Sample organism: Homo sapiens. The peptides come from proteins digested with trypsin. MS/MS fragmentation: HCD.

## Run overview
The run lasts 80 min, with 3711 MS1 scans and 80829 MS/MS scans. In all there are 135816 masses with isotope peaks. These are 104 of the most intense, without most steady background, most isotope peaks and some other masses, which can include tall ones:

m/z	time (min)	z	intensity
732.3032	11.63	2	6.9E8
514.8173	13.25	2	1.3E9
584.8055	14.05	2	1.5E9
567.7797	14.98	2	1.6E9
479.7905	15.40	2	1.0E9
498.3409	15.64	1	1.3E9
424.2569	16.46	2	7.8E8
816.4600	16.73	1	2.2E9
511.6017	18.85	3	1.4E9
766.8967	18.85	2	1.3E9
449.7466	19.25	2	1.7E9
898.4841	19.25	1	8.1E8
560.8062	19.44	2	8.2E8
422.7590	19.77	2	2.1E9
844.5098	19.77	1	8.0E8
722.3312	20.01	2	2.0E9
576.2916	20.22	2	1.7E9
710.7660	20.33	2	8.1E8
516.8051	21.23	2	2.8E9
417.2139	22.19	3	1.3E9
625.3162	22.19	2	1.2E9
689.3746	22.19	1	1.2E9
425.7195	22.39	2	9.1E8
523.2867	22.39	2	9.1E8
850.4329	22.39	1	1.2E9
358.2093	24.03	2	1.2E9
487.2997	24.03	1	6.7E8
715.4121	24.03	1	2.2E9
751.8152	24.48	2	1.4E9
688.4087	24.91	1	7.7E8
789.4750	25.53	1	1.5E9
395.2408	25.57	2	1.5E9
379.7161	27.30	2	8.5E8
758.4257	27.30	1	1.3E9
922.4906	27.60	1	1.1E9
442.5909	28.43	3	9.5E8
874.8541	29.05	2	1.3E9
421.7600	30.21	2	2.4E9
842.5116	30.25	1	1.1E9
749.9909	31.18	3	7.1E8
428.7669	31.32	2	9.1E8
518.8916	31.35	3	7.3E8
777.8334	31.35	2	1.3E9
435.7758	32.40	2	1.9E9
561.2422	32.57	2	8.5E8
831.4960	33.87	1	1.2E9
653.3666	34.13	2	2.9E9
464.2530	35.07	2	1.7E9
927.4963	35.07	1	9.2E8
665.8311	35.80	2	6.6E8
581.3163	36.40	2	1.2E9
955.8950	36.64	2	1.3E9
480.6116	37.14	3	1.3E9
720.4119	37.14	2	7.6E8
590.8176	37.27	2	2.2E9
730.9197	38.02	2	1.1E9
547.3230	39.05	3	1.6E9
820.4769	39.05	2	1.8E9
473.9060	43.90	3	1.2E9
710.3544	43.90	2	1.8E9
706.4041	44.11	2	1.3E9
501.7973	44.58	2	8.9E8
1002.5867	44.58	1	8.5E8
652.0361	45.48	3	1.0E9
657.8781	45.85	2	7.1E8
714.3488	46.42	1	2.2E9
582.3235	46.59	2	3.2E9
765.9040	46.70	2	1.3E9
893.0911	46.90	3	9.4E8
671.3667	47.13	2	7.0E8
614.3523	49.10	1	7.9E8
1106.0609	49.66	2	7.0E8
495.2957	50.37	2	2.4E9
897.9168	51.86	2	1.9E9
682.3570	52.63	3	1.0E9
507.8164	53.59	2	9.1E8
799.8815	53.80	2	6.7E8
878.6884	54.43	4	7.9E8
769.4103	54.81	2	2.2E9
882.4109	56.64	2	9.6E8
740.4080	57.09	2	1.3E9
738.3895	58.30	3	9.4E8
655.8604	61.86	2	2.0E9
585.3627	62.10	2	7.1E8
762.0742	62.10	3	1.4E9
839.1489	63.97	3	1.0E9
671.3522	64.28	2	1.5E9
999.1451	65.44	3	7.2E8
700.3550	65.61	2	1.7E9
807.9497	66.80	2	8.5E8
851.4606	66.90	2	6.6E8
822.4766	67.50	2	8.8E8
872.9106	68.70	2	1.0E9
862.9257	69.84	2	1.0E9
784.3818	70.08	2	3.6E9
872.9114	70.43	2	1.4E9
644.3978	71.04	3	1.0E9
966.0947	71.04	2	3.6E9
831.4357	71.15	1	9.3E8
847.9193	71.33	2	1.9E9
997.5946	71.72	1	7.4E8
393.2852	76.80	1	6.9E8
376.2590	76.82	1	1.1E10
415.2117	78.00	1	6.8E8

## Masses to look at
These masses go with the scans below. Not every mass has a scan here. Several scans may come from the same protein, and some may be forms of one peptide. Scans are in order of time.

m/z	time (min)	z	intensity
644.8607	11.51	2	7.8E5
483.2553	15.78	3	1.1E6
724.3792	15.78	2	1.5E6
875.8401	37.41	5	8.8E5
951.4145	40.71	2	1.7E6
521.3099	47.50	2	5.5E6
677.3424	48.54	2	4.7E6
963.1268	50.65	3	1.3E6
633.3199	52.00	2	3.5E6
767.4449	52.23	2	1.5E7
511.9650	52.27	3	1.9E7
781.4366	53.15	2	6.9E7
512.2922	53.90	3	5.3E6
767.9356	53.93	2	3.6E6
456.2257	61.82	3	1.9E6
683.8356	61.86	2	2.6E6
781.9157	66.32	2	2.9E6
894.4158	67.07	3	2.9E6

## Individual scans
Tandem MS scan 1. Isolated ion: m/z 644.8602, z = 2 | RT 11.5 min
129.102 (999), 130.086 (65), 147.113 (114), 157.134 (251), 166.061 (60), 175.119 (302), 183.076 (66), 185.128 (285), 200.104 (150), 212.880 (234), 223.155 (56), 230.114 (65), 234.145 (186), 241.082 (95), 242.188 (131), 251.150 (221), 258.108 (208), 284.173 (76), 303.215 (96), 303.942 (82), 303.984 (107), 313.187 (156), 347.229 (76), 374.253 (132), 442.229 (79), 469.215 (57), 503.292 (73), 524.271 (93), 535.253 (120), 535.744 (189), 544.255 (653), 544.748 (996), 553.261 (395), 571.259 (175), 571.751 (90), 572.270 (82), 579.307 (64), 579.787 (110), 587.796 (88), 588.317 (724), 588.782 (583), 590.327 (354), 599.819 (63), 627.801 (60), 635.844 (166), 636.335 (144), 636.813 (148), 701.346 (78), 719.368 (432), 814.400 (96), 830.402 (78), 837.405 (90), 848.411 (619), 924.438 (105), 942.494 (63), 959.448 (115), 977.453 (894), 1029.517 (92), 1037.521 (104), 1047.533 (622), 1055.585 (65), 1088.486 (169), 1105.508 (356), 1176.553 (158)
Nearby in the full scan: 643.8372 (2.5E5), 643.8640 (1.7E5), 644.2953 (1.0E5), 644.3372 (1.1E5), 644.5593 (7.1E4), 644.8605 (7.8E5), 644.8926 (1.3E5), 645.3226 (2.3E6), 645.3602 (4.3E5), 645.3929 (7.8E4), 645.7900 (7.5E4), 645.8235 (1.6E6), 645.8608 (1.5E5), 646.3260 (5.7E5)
Peptide call: IKGEQEKELSK, probability 99%
Peaks accounted for: y1-H2O = 129.102 | y1-NH3 = 130.086 | y1 = 147.113 | y2 = 234.145 | b2 = 242.188 | y3 = 347.229 | y9^2 = 524.271 | y10-H2O^2 = 579.307 | y10^2 = 588.317 | b8 = 942.494 | y9-H2O = 1029.517 | y9 = 1047.533 | b9 = 1055.585

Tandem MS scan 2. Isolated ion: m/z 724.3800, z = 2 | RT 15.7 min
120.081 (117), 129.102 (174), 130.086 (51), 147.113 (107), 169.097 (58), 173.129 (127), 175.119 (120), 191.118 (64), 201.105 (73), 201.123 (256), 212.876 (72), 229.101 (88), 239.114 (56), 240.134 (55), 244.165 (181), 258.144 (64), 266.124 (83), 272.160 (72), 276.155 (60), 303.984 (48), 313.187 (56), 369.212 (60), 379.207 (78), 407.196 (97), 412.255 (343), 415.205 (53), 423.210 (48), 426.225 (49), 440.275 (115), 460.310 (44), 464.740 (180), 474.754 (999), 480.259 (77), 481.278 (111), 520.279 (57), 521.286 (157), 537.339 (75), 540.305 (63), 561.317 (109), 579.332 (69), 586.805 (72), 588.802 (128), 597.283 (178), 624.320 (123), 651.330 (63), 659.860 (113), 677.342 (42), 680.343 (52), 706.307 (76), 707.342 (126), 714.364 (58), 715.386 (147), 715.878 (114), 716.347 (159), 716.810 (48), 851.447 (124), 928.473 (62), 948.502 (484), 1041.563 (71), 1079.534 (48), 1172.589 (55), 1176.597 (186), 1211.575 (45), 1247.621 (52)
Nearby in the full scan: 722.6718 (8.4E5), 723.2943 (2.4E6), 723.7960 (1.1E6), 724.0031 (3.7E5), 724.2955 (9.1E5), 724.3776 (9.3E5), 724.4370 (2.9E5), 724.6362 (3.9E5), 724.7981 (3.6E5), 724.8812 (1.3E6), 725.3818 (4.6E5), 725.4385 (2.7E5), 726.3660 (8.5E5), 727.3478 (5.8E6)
Peptide call: EHRPHTAVLMEK, probability 95%
Peaks accounted for: y1-H2O = 129.102 | y1-NH3 = 130.086 | y1 = 147.113 | a2 = 239.114 | y2-H2O = 258.144 | y2 = 276.155 | y3 = 407.196 | b7^2 = 415.205 | b3 = 423.210 | b8^2 = 464.740 | y4 = 520.279 | b9^2 = 521.286 | b10^2 = 586.805 | b11^2 = 651.330 | y11^2 = 659.860 | b8 = 928.473 | b9 = 1041.563 | b10 = 1172.589
Probable second peptide in the scan: TVAPMPPAQDHKR (2+, m/z 724.38): y1 = 175.119 | b2 = 201.123 | b3 = 272.160 | b4 = 369.212 | y3 = 440.275 | y7 = 851.447 | y8 = 948.502 | y9 = 1079.534 | y10 = 1176.597

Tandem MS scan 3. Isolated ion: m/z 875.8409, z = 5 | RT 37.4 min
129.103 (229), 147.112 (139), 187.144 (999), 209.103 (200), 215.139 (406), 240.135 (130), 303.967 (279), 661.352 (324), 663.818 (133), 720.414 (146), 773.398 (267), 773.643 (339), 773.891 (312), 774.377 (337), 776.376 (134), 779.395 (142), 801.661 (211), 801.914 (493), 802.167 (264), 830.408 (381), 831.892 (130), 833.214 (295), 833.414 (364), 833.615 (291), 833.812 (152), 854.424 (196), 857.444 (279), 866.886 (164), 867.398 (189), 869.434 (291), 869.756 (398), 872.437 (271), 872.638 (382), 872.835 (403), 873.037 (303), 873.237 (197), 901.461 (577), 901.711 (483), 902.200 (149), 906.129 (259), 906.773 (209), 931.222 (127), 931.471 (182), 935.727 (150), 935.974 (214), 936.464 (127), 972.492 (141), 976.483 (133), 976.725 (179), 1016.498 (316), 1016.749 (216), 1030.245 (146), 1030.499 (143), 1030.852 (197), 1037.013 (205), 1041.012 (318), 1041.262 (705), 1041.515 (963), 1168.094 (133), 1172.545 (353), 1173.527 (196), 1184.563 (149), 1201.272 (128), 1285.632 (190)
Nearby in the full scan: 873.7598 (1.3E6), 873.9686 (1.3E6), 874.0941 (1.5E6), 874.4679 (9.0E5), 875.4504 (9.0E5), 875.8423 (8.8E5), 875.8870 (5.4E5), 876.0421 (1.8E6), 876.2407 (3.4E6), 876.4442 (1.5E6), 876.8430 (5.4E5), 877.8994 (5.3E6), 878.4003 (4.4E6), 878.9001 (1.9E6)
Peptide call: TIVC(+57.02)YHPSVDIPYEHTKPIPRPDPVHNNEETHDQVLK, probability 90%
Peaks accounted for: y1-H2O = 129.103 | y1 = 147.112 | a2 = 187.144 | b2 = 215.139 | y11^2 = 663.818 | y14^2 = 830.408 | parent-NH3^5 = 872.437 | parent-NH3^5+i = 872.638 | parent-NH3^5+2i = 872.835 | parent-NH3^5+3i = 873.037 | b23^3 = 906.129 | y26^3 = 1030.852 | y20^2 = 1168.094 | b10 = 1172.545 | y31^3 = 1201.272 | b11 = 1285.632

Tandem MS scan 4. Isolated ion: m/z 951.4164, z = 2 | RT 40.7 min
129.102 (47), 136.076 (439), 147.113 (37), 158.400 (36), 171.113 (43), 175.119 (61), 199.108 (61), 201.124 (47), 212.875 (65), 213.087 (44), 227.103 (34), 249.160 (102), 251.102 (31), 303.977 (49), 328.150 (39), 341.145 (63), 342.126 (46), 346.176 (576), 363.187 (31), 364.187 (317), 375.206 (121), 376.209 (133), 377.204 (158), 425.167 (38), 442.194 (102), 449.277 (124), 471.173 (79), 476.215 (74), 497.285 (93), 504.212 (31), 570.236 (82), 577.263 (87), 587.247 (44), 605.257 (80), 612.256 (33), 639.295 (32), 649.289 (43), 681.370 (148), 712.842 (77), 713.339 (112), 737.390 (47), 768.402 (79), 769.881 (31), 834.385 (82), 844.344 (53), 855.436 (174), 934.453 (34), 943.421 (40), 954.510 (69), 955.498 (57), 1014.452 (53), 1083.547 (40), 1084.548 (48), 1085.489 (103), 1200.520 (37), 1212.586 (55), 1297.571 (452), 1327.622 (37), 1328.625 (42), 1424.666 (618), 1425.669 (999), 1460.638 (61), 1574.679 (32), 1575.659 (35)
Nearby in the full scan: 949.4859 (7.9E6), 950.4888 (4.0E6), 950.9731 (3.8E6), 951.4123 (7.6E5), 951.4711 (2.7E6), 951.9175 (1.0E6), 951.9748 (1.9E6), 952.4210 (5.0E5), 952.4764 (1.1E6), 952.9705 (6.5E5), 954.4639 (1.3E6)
Peptide call: TPENYPN(+0.98)AGLTMNYC(+57.02)R, probability 99%
Peaks accounted for: immonium Y = 136.076 | a2 = 171.113 | y1 = 175.119 | b2 = 199.108 | b3 = 328.150 | internal-PEN = 341.145 | b4-NH3 = 425.167 | b4 = 442.194 | internal-PENY = 504.212 | a5 = 577.263 | b5-H2O = 587.247 | b5 = 605.257 | y4 = 612.256 | y11^2 = 649.289 | y6 = 844.344 | y8 = 1014.452 | y9 = 1085.489 | y10 = 1200.520 | y11 = 1297.571 | y12 = 1460.638 | y13 = 1574.679

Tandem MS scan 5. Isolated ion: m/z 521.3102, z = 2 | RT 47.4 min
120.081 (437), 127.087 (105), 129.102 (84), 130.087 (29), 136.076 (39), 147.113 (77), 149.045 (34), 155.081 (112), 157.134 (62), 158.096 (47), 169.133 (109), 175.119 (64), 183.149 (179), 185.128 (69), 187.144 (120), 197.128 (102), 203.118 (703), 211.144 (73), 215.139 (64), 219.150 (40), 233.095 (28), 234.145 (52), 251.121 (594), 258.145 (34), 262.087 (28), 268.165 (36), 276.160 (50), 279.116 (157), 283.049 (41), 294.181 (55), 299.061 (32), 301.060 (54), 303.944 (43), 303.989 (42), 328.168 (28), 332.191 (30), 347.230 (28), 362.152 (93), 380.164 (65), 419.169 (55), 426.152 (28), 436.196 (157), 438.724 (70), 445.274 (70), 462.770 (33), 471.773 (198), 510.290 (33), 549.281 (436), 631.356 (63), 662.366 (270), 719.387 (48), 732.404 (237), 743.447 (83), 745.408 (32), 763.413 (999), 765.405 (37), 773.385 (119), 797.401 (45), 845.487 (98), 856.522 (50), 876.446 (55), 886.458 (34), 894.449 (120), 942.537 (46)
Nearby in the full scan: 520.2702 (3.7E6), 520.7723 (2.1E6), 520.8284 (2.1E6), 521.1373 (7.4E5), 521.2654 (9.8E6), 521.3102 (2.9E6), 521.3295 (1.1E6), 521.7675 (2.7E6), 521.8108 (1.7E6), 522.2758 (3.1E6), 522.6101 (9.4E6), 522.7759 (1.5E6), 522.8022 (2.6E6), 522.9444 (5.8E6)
Peptide call: VPITWLQGK, probability 90%
Peaks accounted for: y1-H2O = 129.102 | y1-NH3 = 130.087 | y1 = 147.113 | a2 = 169.133 | b2 = 197.128 | y3 = 332.191 | y4 = 445.274 | y8-H2O^2 = 462.770 | y8^2 = 471.773 | y5 = 631.356 | y6 = 732.404 | y7 = 845.487 | y8 = 942.537
Probable second peptide in the scan: FMTILC(+57.02)TR (2+, m/z 521.27): y1 = 175.119 | b2 = 279.116 | b3 = 380.164 | y3 = 436.196 | y4 = 549.281 | y5 = 662.366 | y6 = 763.413 | y7 = 894.449

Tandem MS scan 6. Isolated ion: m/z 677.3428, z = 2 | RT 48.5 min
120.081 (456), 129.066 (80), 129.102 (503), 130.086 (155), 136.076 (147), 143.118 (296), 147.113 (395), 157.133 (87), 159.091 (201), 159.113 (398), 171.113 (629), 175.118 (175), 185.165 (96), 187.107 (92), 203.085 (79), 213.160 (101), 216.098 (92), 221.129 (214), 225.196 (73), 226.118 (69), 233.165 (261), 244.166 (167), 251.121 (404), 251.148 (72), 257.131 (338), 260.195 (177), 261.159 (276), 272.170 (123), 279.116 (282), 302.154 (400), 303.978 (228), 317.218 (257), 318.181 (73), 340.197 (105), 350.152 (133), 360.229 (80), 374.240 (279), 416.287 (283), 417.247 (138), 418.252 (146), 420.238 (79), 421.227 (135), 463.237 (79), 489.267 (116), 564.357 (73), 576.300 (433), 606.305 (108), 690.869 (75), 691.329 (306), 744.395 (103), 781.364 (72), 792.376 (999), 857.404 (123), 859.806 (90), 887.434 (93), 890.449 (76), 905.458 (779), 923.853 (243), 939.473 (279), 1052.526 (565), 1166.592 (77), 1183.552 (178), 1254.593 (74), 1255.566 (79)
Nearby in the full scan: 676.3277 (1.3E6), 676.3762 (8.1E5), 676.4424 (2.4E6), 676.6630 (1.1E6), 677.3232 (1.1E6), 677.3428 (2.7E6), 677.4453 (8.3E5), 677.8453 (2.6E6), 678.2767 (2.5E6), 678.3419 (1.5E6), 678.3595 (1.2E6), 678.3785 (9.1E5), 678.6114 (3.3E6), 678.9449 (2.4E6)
Peptide call: VAMFLTDSN(+0.98)NIK, probability 95%
Peaks accounted for: immonium F = 120.081 | y1-H2O = 129.102 | y1-NH3 = 130.086 | a2 = 143.118 | y1 = 147.113 | b2 = 171.113 | internal-AM = 203.085 | internal-FL-CO = 233.165 | internal-MF-CO = 251.121 | y2 = 260.195 | internal-FL = 261.159 | internal-MF = 279.116 | b3 = 302.154 | internal-AMF = 350.152 | y3 = 374.240 | internal-AMFL = 463.237 | y4 = 489.267 | y5 = 576.300 | y6 = 691.329 | y7 = 792.376 | y8 = 905.458 | y9 = 1052.526 | y11 = 1254.593

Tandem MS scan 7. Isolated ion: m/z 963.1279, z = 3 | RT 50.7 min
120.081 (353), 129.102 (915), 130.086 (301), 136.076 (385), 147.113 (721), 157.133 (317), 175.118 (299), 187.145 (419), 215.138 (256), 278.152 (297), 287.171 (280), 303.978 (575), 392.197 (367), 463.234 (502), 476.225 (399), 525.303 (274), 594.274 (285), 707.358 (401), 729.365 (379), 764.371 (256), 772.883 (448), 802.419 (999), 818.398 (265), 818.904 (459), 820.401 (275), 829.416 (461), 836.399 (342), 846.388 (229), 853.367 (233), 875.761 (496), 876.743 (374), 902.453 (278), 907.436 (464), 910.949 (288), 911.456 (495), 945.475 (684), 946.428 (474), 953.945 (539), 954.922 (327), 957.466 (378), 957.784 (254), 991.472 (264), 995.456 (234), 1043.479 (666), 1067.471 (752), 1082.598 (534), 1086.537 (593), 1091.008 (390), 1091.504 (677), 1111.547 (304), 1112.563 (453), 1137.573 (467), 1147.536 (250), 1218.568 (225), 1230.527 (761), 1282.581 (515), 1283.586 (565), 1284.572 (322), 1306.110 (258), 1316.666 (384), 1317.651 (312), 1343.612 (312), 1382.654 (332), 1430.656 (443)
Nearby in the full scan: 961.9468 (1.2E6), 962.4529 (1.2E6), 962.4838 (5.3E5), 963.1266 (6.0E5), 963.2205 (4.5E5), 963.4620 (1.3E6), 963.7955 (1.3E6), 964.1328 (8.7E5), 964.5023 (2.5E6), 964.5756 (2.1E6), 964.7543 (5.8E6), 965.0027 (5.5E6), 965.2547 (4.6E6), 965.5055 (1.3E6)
Peptide call: FDGRPTKPPPNSYSLYC(+57.02)AELMANMK, probability 99%
Peaks accounted for: immonium F = 120.081 | y1-H2O = 129.102 | y1-NH3 = 130.086 | immonium Y = 136.076 | y1 = 147.113 | y2 = 278.152 | y3 = 392.197 | y4 = 463.234 | b4 = 476.225 | y5 = 594.274 | y6 = 707.358 | b13^2 = 729.365 | b14-NH3^2 = 764.371 | b14^2 = 772.883 | b7 = 802.419 | y7-H2O = 818.398 | b15-H2O^2 = 820.401 | b15^2 = 829.416 | y7 = 836.399 | y23^3 = 875.761 | y8 = 907.436 | b16^2 = 910.949 | b16^2+i = 911.456 | y16^2 = 946.428 | y18^2 = 1043.479 | y9 = 1067.471 | b19^2 = 1091.008 | b19^2+i = 1091.504 | b20^2 = 1147.536 | y10 = 1230.527 | y11 = 1343.612 | y12 = 1430.656

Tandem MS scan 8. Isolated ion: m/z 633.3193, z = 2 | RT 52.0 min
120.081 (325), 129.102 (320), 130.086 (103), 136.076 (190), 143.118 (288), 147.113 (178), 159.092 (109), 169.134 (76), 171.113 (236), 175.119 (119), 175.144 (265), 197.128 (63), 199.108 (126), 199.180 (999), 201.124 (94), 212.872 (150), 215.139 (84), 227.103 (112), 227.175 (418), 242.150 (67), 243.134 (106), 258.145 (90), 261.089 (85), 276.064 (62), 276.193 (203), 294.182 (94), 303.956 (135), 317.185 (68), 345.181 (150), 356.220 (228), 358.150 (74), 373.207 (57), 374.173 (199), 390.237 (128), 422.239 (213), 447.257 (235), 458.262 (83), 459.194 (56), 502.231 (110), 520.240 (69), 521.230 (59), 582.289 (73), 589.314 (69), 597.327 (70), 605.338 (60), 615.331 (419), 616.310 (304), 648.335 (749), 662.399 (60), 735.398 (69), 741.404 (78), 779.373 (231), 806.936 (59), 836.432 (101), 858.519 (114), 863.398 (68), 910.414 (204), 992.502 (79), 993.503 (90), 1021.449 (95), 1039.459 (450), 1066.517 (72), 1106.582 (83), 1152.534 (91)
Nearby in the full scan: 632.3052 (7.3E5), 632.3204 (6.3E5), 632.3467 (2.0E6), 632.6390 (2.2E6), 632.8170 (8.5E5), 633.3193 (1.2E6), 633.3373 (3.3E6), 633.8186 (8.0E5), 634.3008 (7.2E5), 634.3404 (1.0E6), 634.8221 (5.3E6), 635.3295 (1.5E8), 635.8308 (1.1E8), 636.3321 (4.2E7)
Peptide call: IIEMMPEFQK, probability 99%
Peaks accounted for: immonium F = 120.081 | y1-H2O = 129.102 | y1-NH3 = 130.086 | y1 = 147.113 | internal-PE-CO = 199.108 | a2 = 199.180 | internal-IE-CO = 215.139 | internal-PE = 227.103 | b2 = 227.175 | internal-IE = 243.134 | y2-NH3 = 258.145 | internal-EM = 261.089 | b3 = 356.220 | internal-IEM = 374.173 | y3 = 422.239 | internal-PEFQ = 502.231 | y5 = 648.335 | y6 = 779.373 | y7 = 910.414 | y8-H2O = 1021.449 | y8 = 1039.459 | y9 = 1152.534

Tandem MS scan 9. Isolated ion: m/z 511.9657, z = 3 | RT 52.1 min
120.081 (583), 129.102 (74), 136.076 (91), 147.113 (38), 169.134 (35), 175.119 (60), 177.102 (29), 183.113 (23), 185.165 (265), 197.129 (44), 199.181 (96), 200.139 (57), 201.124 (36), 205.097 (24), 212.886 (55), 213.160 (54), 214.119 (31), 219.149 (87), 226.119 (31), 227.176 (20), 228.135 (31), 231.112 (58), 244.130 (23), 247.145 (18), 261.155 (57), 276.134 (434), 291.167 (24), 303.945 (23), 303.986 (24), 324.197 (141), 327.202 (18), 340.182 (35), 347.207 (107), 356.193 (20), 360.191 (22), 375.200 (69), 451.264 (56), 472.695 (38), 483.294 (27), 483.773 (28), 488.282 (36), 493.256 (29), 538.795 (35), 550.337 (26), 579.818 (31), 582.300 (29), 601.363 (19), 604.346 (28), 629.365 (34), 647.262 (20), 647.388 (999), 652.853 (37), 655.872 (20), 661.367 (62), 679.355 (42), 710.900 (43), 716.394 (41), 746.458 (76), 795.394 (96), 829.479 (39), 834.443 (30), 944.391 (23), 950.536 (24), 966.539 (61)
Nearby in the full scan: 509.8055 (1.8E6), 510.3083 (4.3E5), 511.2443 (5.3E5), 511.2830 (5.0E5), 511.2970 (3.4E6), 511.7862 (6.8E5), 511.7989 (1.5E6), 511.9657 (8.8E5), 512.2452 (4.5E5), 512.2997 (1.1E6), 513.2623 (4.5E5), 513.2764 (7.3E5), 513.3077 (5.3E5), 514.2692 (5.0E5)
Peptide call: LVNLQHLDLLNNK, probability 99%
Peaks accounted for: y1-H2O = 129.102 | y1 = 147.113 | a2 = 185.165 | b2 = 213.160 | y2-NH3 = 244.130 | y2 = 261.155 | b3 = 327.202 | internal-NLQ = 356.193 | y3 = 375.200 | y8^2 = 483.773 | y4 = 488.282 | y9-H2O^2 = 538.795 | b5-H2O = 550.337 | y5 = 601.363 | y10^2 = 604.346 | y11-NH3^2 = 652.853 | y11^2 = 661.367 | y12^2 = 710.900 | y6 = 716.394 | y7 = 829.479 | y8 = 966.539
Probable second peptide in the scan: AGFVPVYLR (2+, m/z 511.30): y1 = 175.119 | b3 = 276.134 | y3 = 451.264 | y5 = 647.388 | y6 = 746.458

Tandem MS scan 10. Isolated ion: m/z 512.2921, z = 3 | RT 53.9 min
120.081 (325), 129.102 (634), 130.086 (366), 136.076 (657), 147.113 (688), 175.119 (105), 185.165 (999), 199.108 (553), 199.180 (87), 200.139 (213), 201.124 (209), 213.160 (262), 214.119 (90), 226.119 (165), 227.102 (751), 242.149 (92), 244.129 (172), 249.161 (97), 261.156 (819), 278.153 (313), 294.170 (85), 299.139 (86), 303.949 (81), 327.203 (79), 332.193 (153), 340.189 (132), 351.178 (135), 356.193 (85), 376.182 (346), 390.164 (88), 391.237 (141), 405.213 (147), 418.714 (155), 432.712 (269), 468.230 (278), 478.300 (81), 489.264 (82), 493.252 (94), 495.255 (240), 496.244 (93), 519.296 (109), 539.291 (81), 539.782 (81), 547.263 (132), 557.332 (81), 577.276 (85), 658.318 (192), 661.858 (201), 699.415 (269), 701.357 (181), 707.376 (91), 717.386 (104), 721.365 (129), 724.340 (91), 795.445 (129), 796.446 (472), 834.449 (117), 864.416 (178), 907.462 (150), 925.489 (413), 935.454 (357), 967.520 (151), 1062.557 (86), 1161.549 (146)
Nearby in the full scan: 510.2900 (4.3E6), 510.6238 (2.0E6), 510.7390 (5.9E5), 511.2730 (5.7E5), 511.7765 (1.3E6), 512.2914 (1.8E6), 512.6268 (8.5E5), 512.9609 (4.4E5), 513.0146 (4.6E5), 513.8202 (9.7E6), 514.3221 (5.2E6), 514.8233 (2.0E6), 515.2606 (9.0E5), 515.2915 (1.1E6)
Relative to scan 9, this peptide measures about 0.98 Da heavier. Recurring here: scan 9's b2, b3, y1 and y2. Shifted by that mass, divided by the ion's charge: that scan's y3 to 376.182, y4 to 489.264, y8 to 967.520, y11^2 to 661.858.
Peptide call: LVNLQHLDLLN(+0.98)NK, probability 95%
Peaks accounted for: y1-H2O = 129.102 | y1-NH3 = 130.086 | y1 = 147.113 | a2 = 185.165 | b2 = 213.160 | y2-NH3 = 244.129 | y2 = 261.156 | b3 = 327.203 | internal-NLQ = 356.193 | y3 = 376.182 | y4 = 489.264 | internal-NLQH = 493.252 | y9-H2O^2 = 539.291 | y9-NH3^2 = 539.782 | y11^2 = 661.858 | y8 = 967.520

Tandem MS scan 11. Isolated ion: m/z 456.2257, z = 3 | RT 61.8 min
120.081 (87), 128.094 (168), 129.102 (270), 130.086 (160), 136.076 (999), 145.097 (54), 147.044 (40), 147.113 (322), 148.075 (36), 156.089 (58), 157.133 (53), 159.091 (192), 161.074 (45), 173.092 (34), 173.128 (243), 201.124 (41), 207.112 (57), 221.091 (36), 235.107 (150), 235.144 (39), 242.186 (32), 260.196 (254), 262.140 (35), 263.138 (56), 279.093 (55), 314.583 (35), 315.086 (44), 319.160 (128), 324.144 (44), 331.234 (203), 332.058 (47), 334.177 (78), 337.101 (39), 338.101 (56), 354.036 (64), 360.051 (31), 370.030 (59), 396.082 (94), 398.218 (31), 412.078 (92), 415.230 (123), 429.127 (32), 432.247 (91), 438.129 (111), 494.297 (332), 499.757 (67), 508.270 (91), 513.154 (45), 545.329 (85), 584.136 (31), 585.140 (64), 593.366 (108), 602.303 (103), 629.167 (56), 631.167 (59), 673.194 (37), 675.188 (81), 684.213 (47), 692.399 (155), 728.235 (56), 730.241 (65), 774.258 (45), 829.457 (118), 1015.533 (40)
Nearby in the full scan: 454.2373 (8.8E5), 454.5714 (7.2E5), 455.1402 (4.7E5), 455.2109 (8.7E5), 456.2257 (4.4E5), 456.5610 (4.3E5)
Peptide call: YGMWHFLLGDK, probability 99%
Peaks accounted for: immonium F = 120.081 | y1-H2O = 129.102 | y1-NH3 = 130.086 | immonium Y = 136.076 | y1 = 147.113 | immonium W = 159.091 | b2 = 221.091 | y2 = 262.140 | y3 = 319.160 | internal-WH = 324.144 | internal-HFL = 398.218 | y7^2 = 415.230 | y4 = 432.247 | y8-NH3^2 = 499.757 | y8^2 = 508.270 | y5 = 545.329 | y10^2 = 602.303 | y6 = 692.399 | y7 = 829.457 | y8 = 1015.533

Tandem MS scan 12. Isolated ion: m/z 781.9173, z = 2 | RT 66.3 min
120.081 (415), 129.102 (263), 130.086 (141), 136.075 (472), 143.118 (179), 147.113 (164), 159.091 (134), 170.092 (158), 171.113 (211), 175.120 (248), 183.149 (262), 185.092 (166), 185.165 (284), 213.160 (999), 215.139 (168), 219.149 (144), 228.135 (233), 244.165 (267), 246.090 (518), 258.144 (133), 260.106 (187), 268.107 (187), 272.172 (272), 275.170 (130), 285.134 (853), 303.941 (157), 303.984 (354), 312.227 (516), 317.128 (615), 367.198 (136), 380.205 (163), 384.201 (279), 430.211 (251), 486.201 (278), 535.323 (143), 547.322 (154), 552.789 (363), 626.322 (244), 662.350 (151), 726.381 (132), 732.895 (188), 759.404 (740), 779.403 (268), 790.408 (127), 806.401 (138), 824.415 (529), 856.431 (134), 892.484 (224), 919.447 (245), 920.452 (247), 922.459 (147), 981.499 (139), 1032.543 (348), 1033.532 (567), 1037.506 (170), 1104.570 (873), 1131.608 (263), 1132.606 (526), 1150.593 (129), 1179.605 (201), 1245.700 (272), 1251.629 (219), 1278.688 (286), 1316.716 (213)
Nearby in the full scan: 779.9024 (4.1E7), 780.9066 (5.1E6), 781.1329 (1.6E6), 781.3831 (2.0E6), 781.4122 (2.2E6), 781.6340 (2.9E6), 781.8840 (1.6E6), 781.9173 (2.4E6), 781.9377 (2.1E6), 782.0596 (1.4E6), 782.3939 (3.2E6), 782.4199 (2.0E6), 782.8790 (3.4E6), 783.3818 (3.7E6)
Peptide call: FHVDISLTDFIQK, probability 90%
Peaks accounted for: immonium F = 120.081 | y1-H2O = 129.102 | y1-NH3 = 130.086 | y1 = 147.113 | y2-NH3 = 258.144 | y2 = 275.170 | b2 = 285.134 | y6-H2O^2 = 367.198 | b3 = 384.201 | y4 = 535.323 | y11 = 1278.688

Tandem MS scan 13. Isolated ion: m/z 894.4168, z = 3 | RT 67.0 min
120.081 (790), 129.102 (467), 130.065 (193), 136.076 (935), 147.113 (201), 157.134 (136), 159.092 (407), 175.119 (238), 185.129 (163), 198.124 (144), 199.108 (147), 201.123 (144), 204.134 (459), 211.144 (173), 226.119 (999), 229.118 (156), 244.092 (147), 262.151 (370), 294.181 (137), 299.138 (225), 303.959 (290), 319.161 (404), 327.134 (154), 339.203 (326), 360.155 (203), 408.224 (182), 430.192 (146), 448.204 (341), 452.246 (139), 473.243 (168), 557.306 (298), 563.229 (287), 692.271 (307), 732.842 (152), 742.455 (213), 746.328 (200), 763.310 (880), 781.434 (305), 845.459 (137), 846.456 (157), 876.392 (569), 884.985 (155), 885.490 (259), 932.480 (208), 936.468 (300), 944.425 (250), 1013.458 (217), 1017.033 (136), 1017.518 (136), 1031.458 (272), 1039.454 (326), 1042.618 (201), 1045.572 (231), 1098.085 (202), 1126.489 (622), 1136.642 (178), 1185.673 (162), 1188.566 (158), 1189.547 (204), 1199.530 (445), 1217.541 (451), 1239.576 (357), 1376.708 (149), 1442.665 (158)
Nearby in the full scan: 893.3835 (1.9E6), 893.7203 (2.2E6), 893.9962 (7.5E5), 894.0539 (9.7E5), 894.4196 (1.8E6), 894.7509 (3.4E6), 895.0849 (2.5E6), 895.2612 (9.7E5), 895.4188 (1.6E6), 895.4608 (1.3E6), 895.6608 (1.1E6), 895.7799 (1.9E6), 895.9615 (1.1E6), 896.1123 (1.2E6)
Peptide call: YYFYHGLSWPQLSYIAEDEN(+0.98)GK, probability 99%
Peaks accounted for: immonium F = 120.081 | y1-H2O = 129.102 | immonium Y = 136.076 | y1 = 147.113 | internal-IA-CO = 157.134 | immonium W = 159.092 | internal-IA = 185.129 | internal-PQ-CO = 198.124 | internal-LS = 201.123 | y2 = 204.134 | internal-PQ = 226.119 | a2 = 299.138 | y3 = 319.161 | b2 = 327.134 | internal-PQL = 339.203 | y4-H2O = 430.192 | y4 = 448.204 | y5 = 563.229 | y6 = 692.271 | y13^2 = 732.842 | y7 = 763.310 | y8 = 876.392 | b7 = 944.425 | b8-H2O = 1013.458 | b8 = 1031.458 | y9 = 1039.454 | y10 = 1126.489 | a9 = 1189.547 | b9-H2O = 1199.530 | b9 = 1217.541 | y11 = 1239.576 | b11 = 1442.665

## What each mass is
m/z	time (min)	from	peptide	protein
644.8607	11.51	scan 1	IKGEQEKELSK	SLK
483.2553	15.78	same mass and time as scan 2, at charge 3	EHRPHTAVLMEK	TRIM26
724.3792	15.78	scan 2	EHRPHTAVLMEK	TRIM26
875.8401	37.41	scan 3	TIVC(+57.02)YHPSVDIPYEHTKPIPRPDPVHNNEETHDQVLK	MRPL42
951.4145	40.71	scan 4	TPENYPN(+0.98)AGLTMNYC(+57.02)R	PLG
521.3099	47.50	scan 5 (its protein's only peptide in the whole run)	VPITWLQGK	AGTR2 (rests on one peptide)
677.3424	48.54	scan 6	VAMFLTDSN(+0.98)NIK	KARS1
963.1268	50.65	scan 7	FDGRPTKPPPNSYSLYC(+57.02)AELMANMK	UBTF
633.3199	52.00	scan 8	IIEMMPEFQK	NT5C3A
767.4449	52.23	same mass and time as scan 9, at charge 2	LVNLQHLDLLNNK	LRRC59
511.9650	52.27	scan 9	LVNLQHLDLLNNK	LRRC59
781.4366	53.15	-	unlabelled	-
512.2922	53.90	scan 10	LVNLQHLDLLN(+0.98)NK	LRRC59
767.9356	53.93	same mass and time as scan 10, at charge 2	LVNLQHLDLLN(+0.98)NK	LRRC59
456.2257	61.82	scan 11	YGMWHFLLGDK	NDUFA10
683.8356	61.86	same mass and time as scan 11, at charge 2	YGMWHFLLGDK	NDUFA10
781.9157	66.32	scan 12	FHVDISLTDFIQK	KARS1
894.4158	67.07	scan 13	YYFYHGLSWPQLSYIAEDEN(+0.98)GK	NAA10

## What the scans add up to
- Scans 6 and 12: 2 peptides of Lysine--tRNA ligase (KARS1, Q15046). These scans cover residues 99-111 and 554-565 of its 597 residues.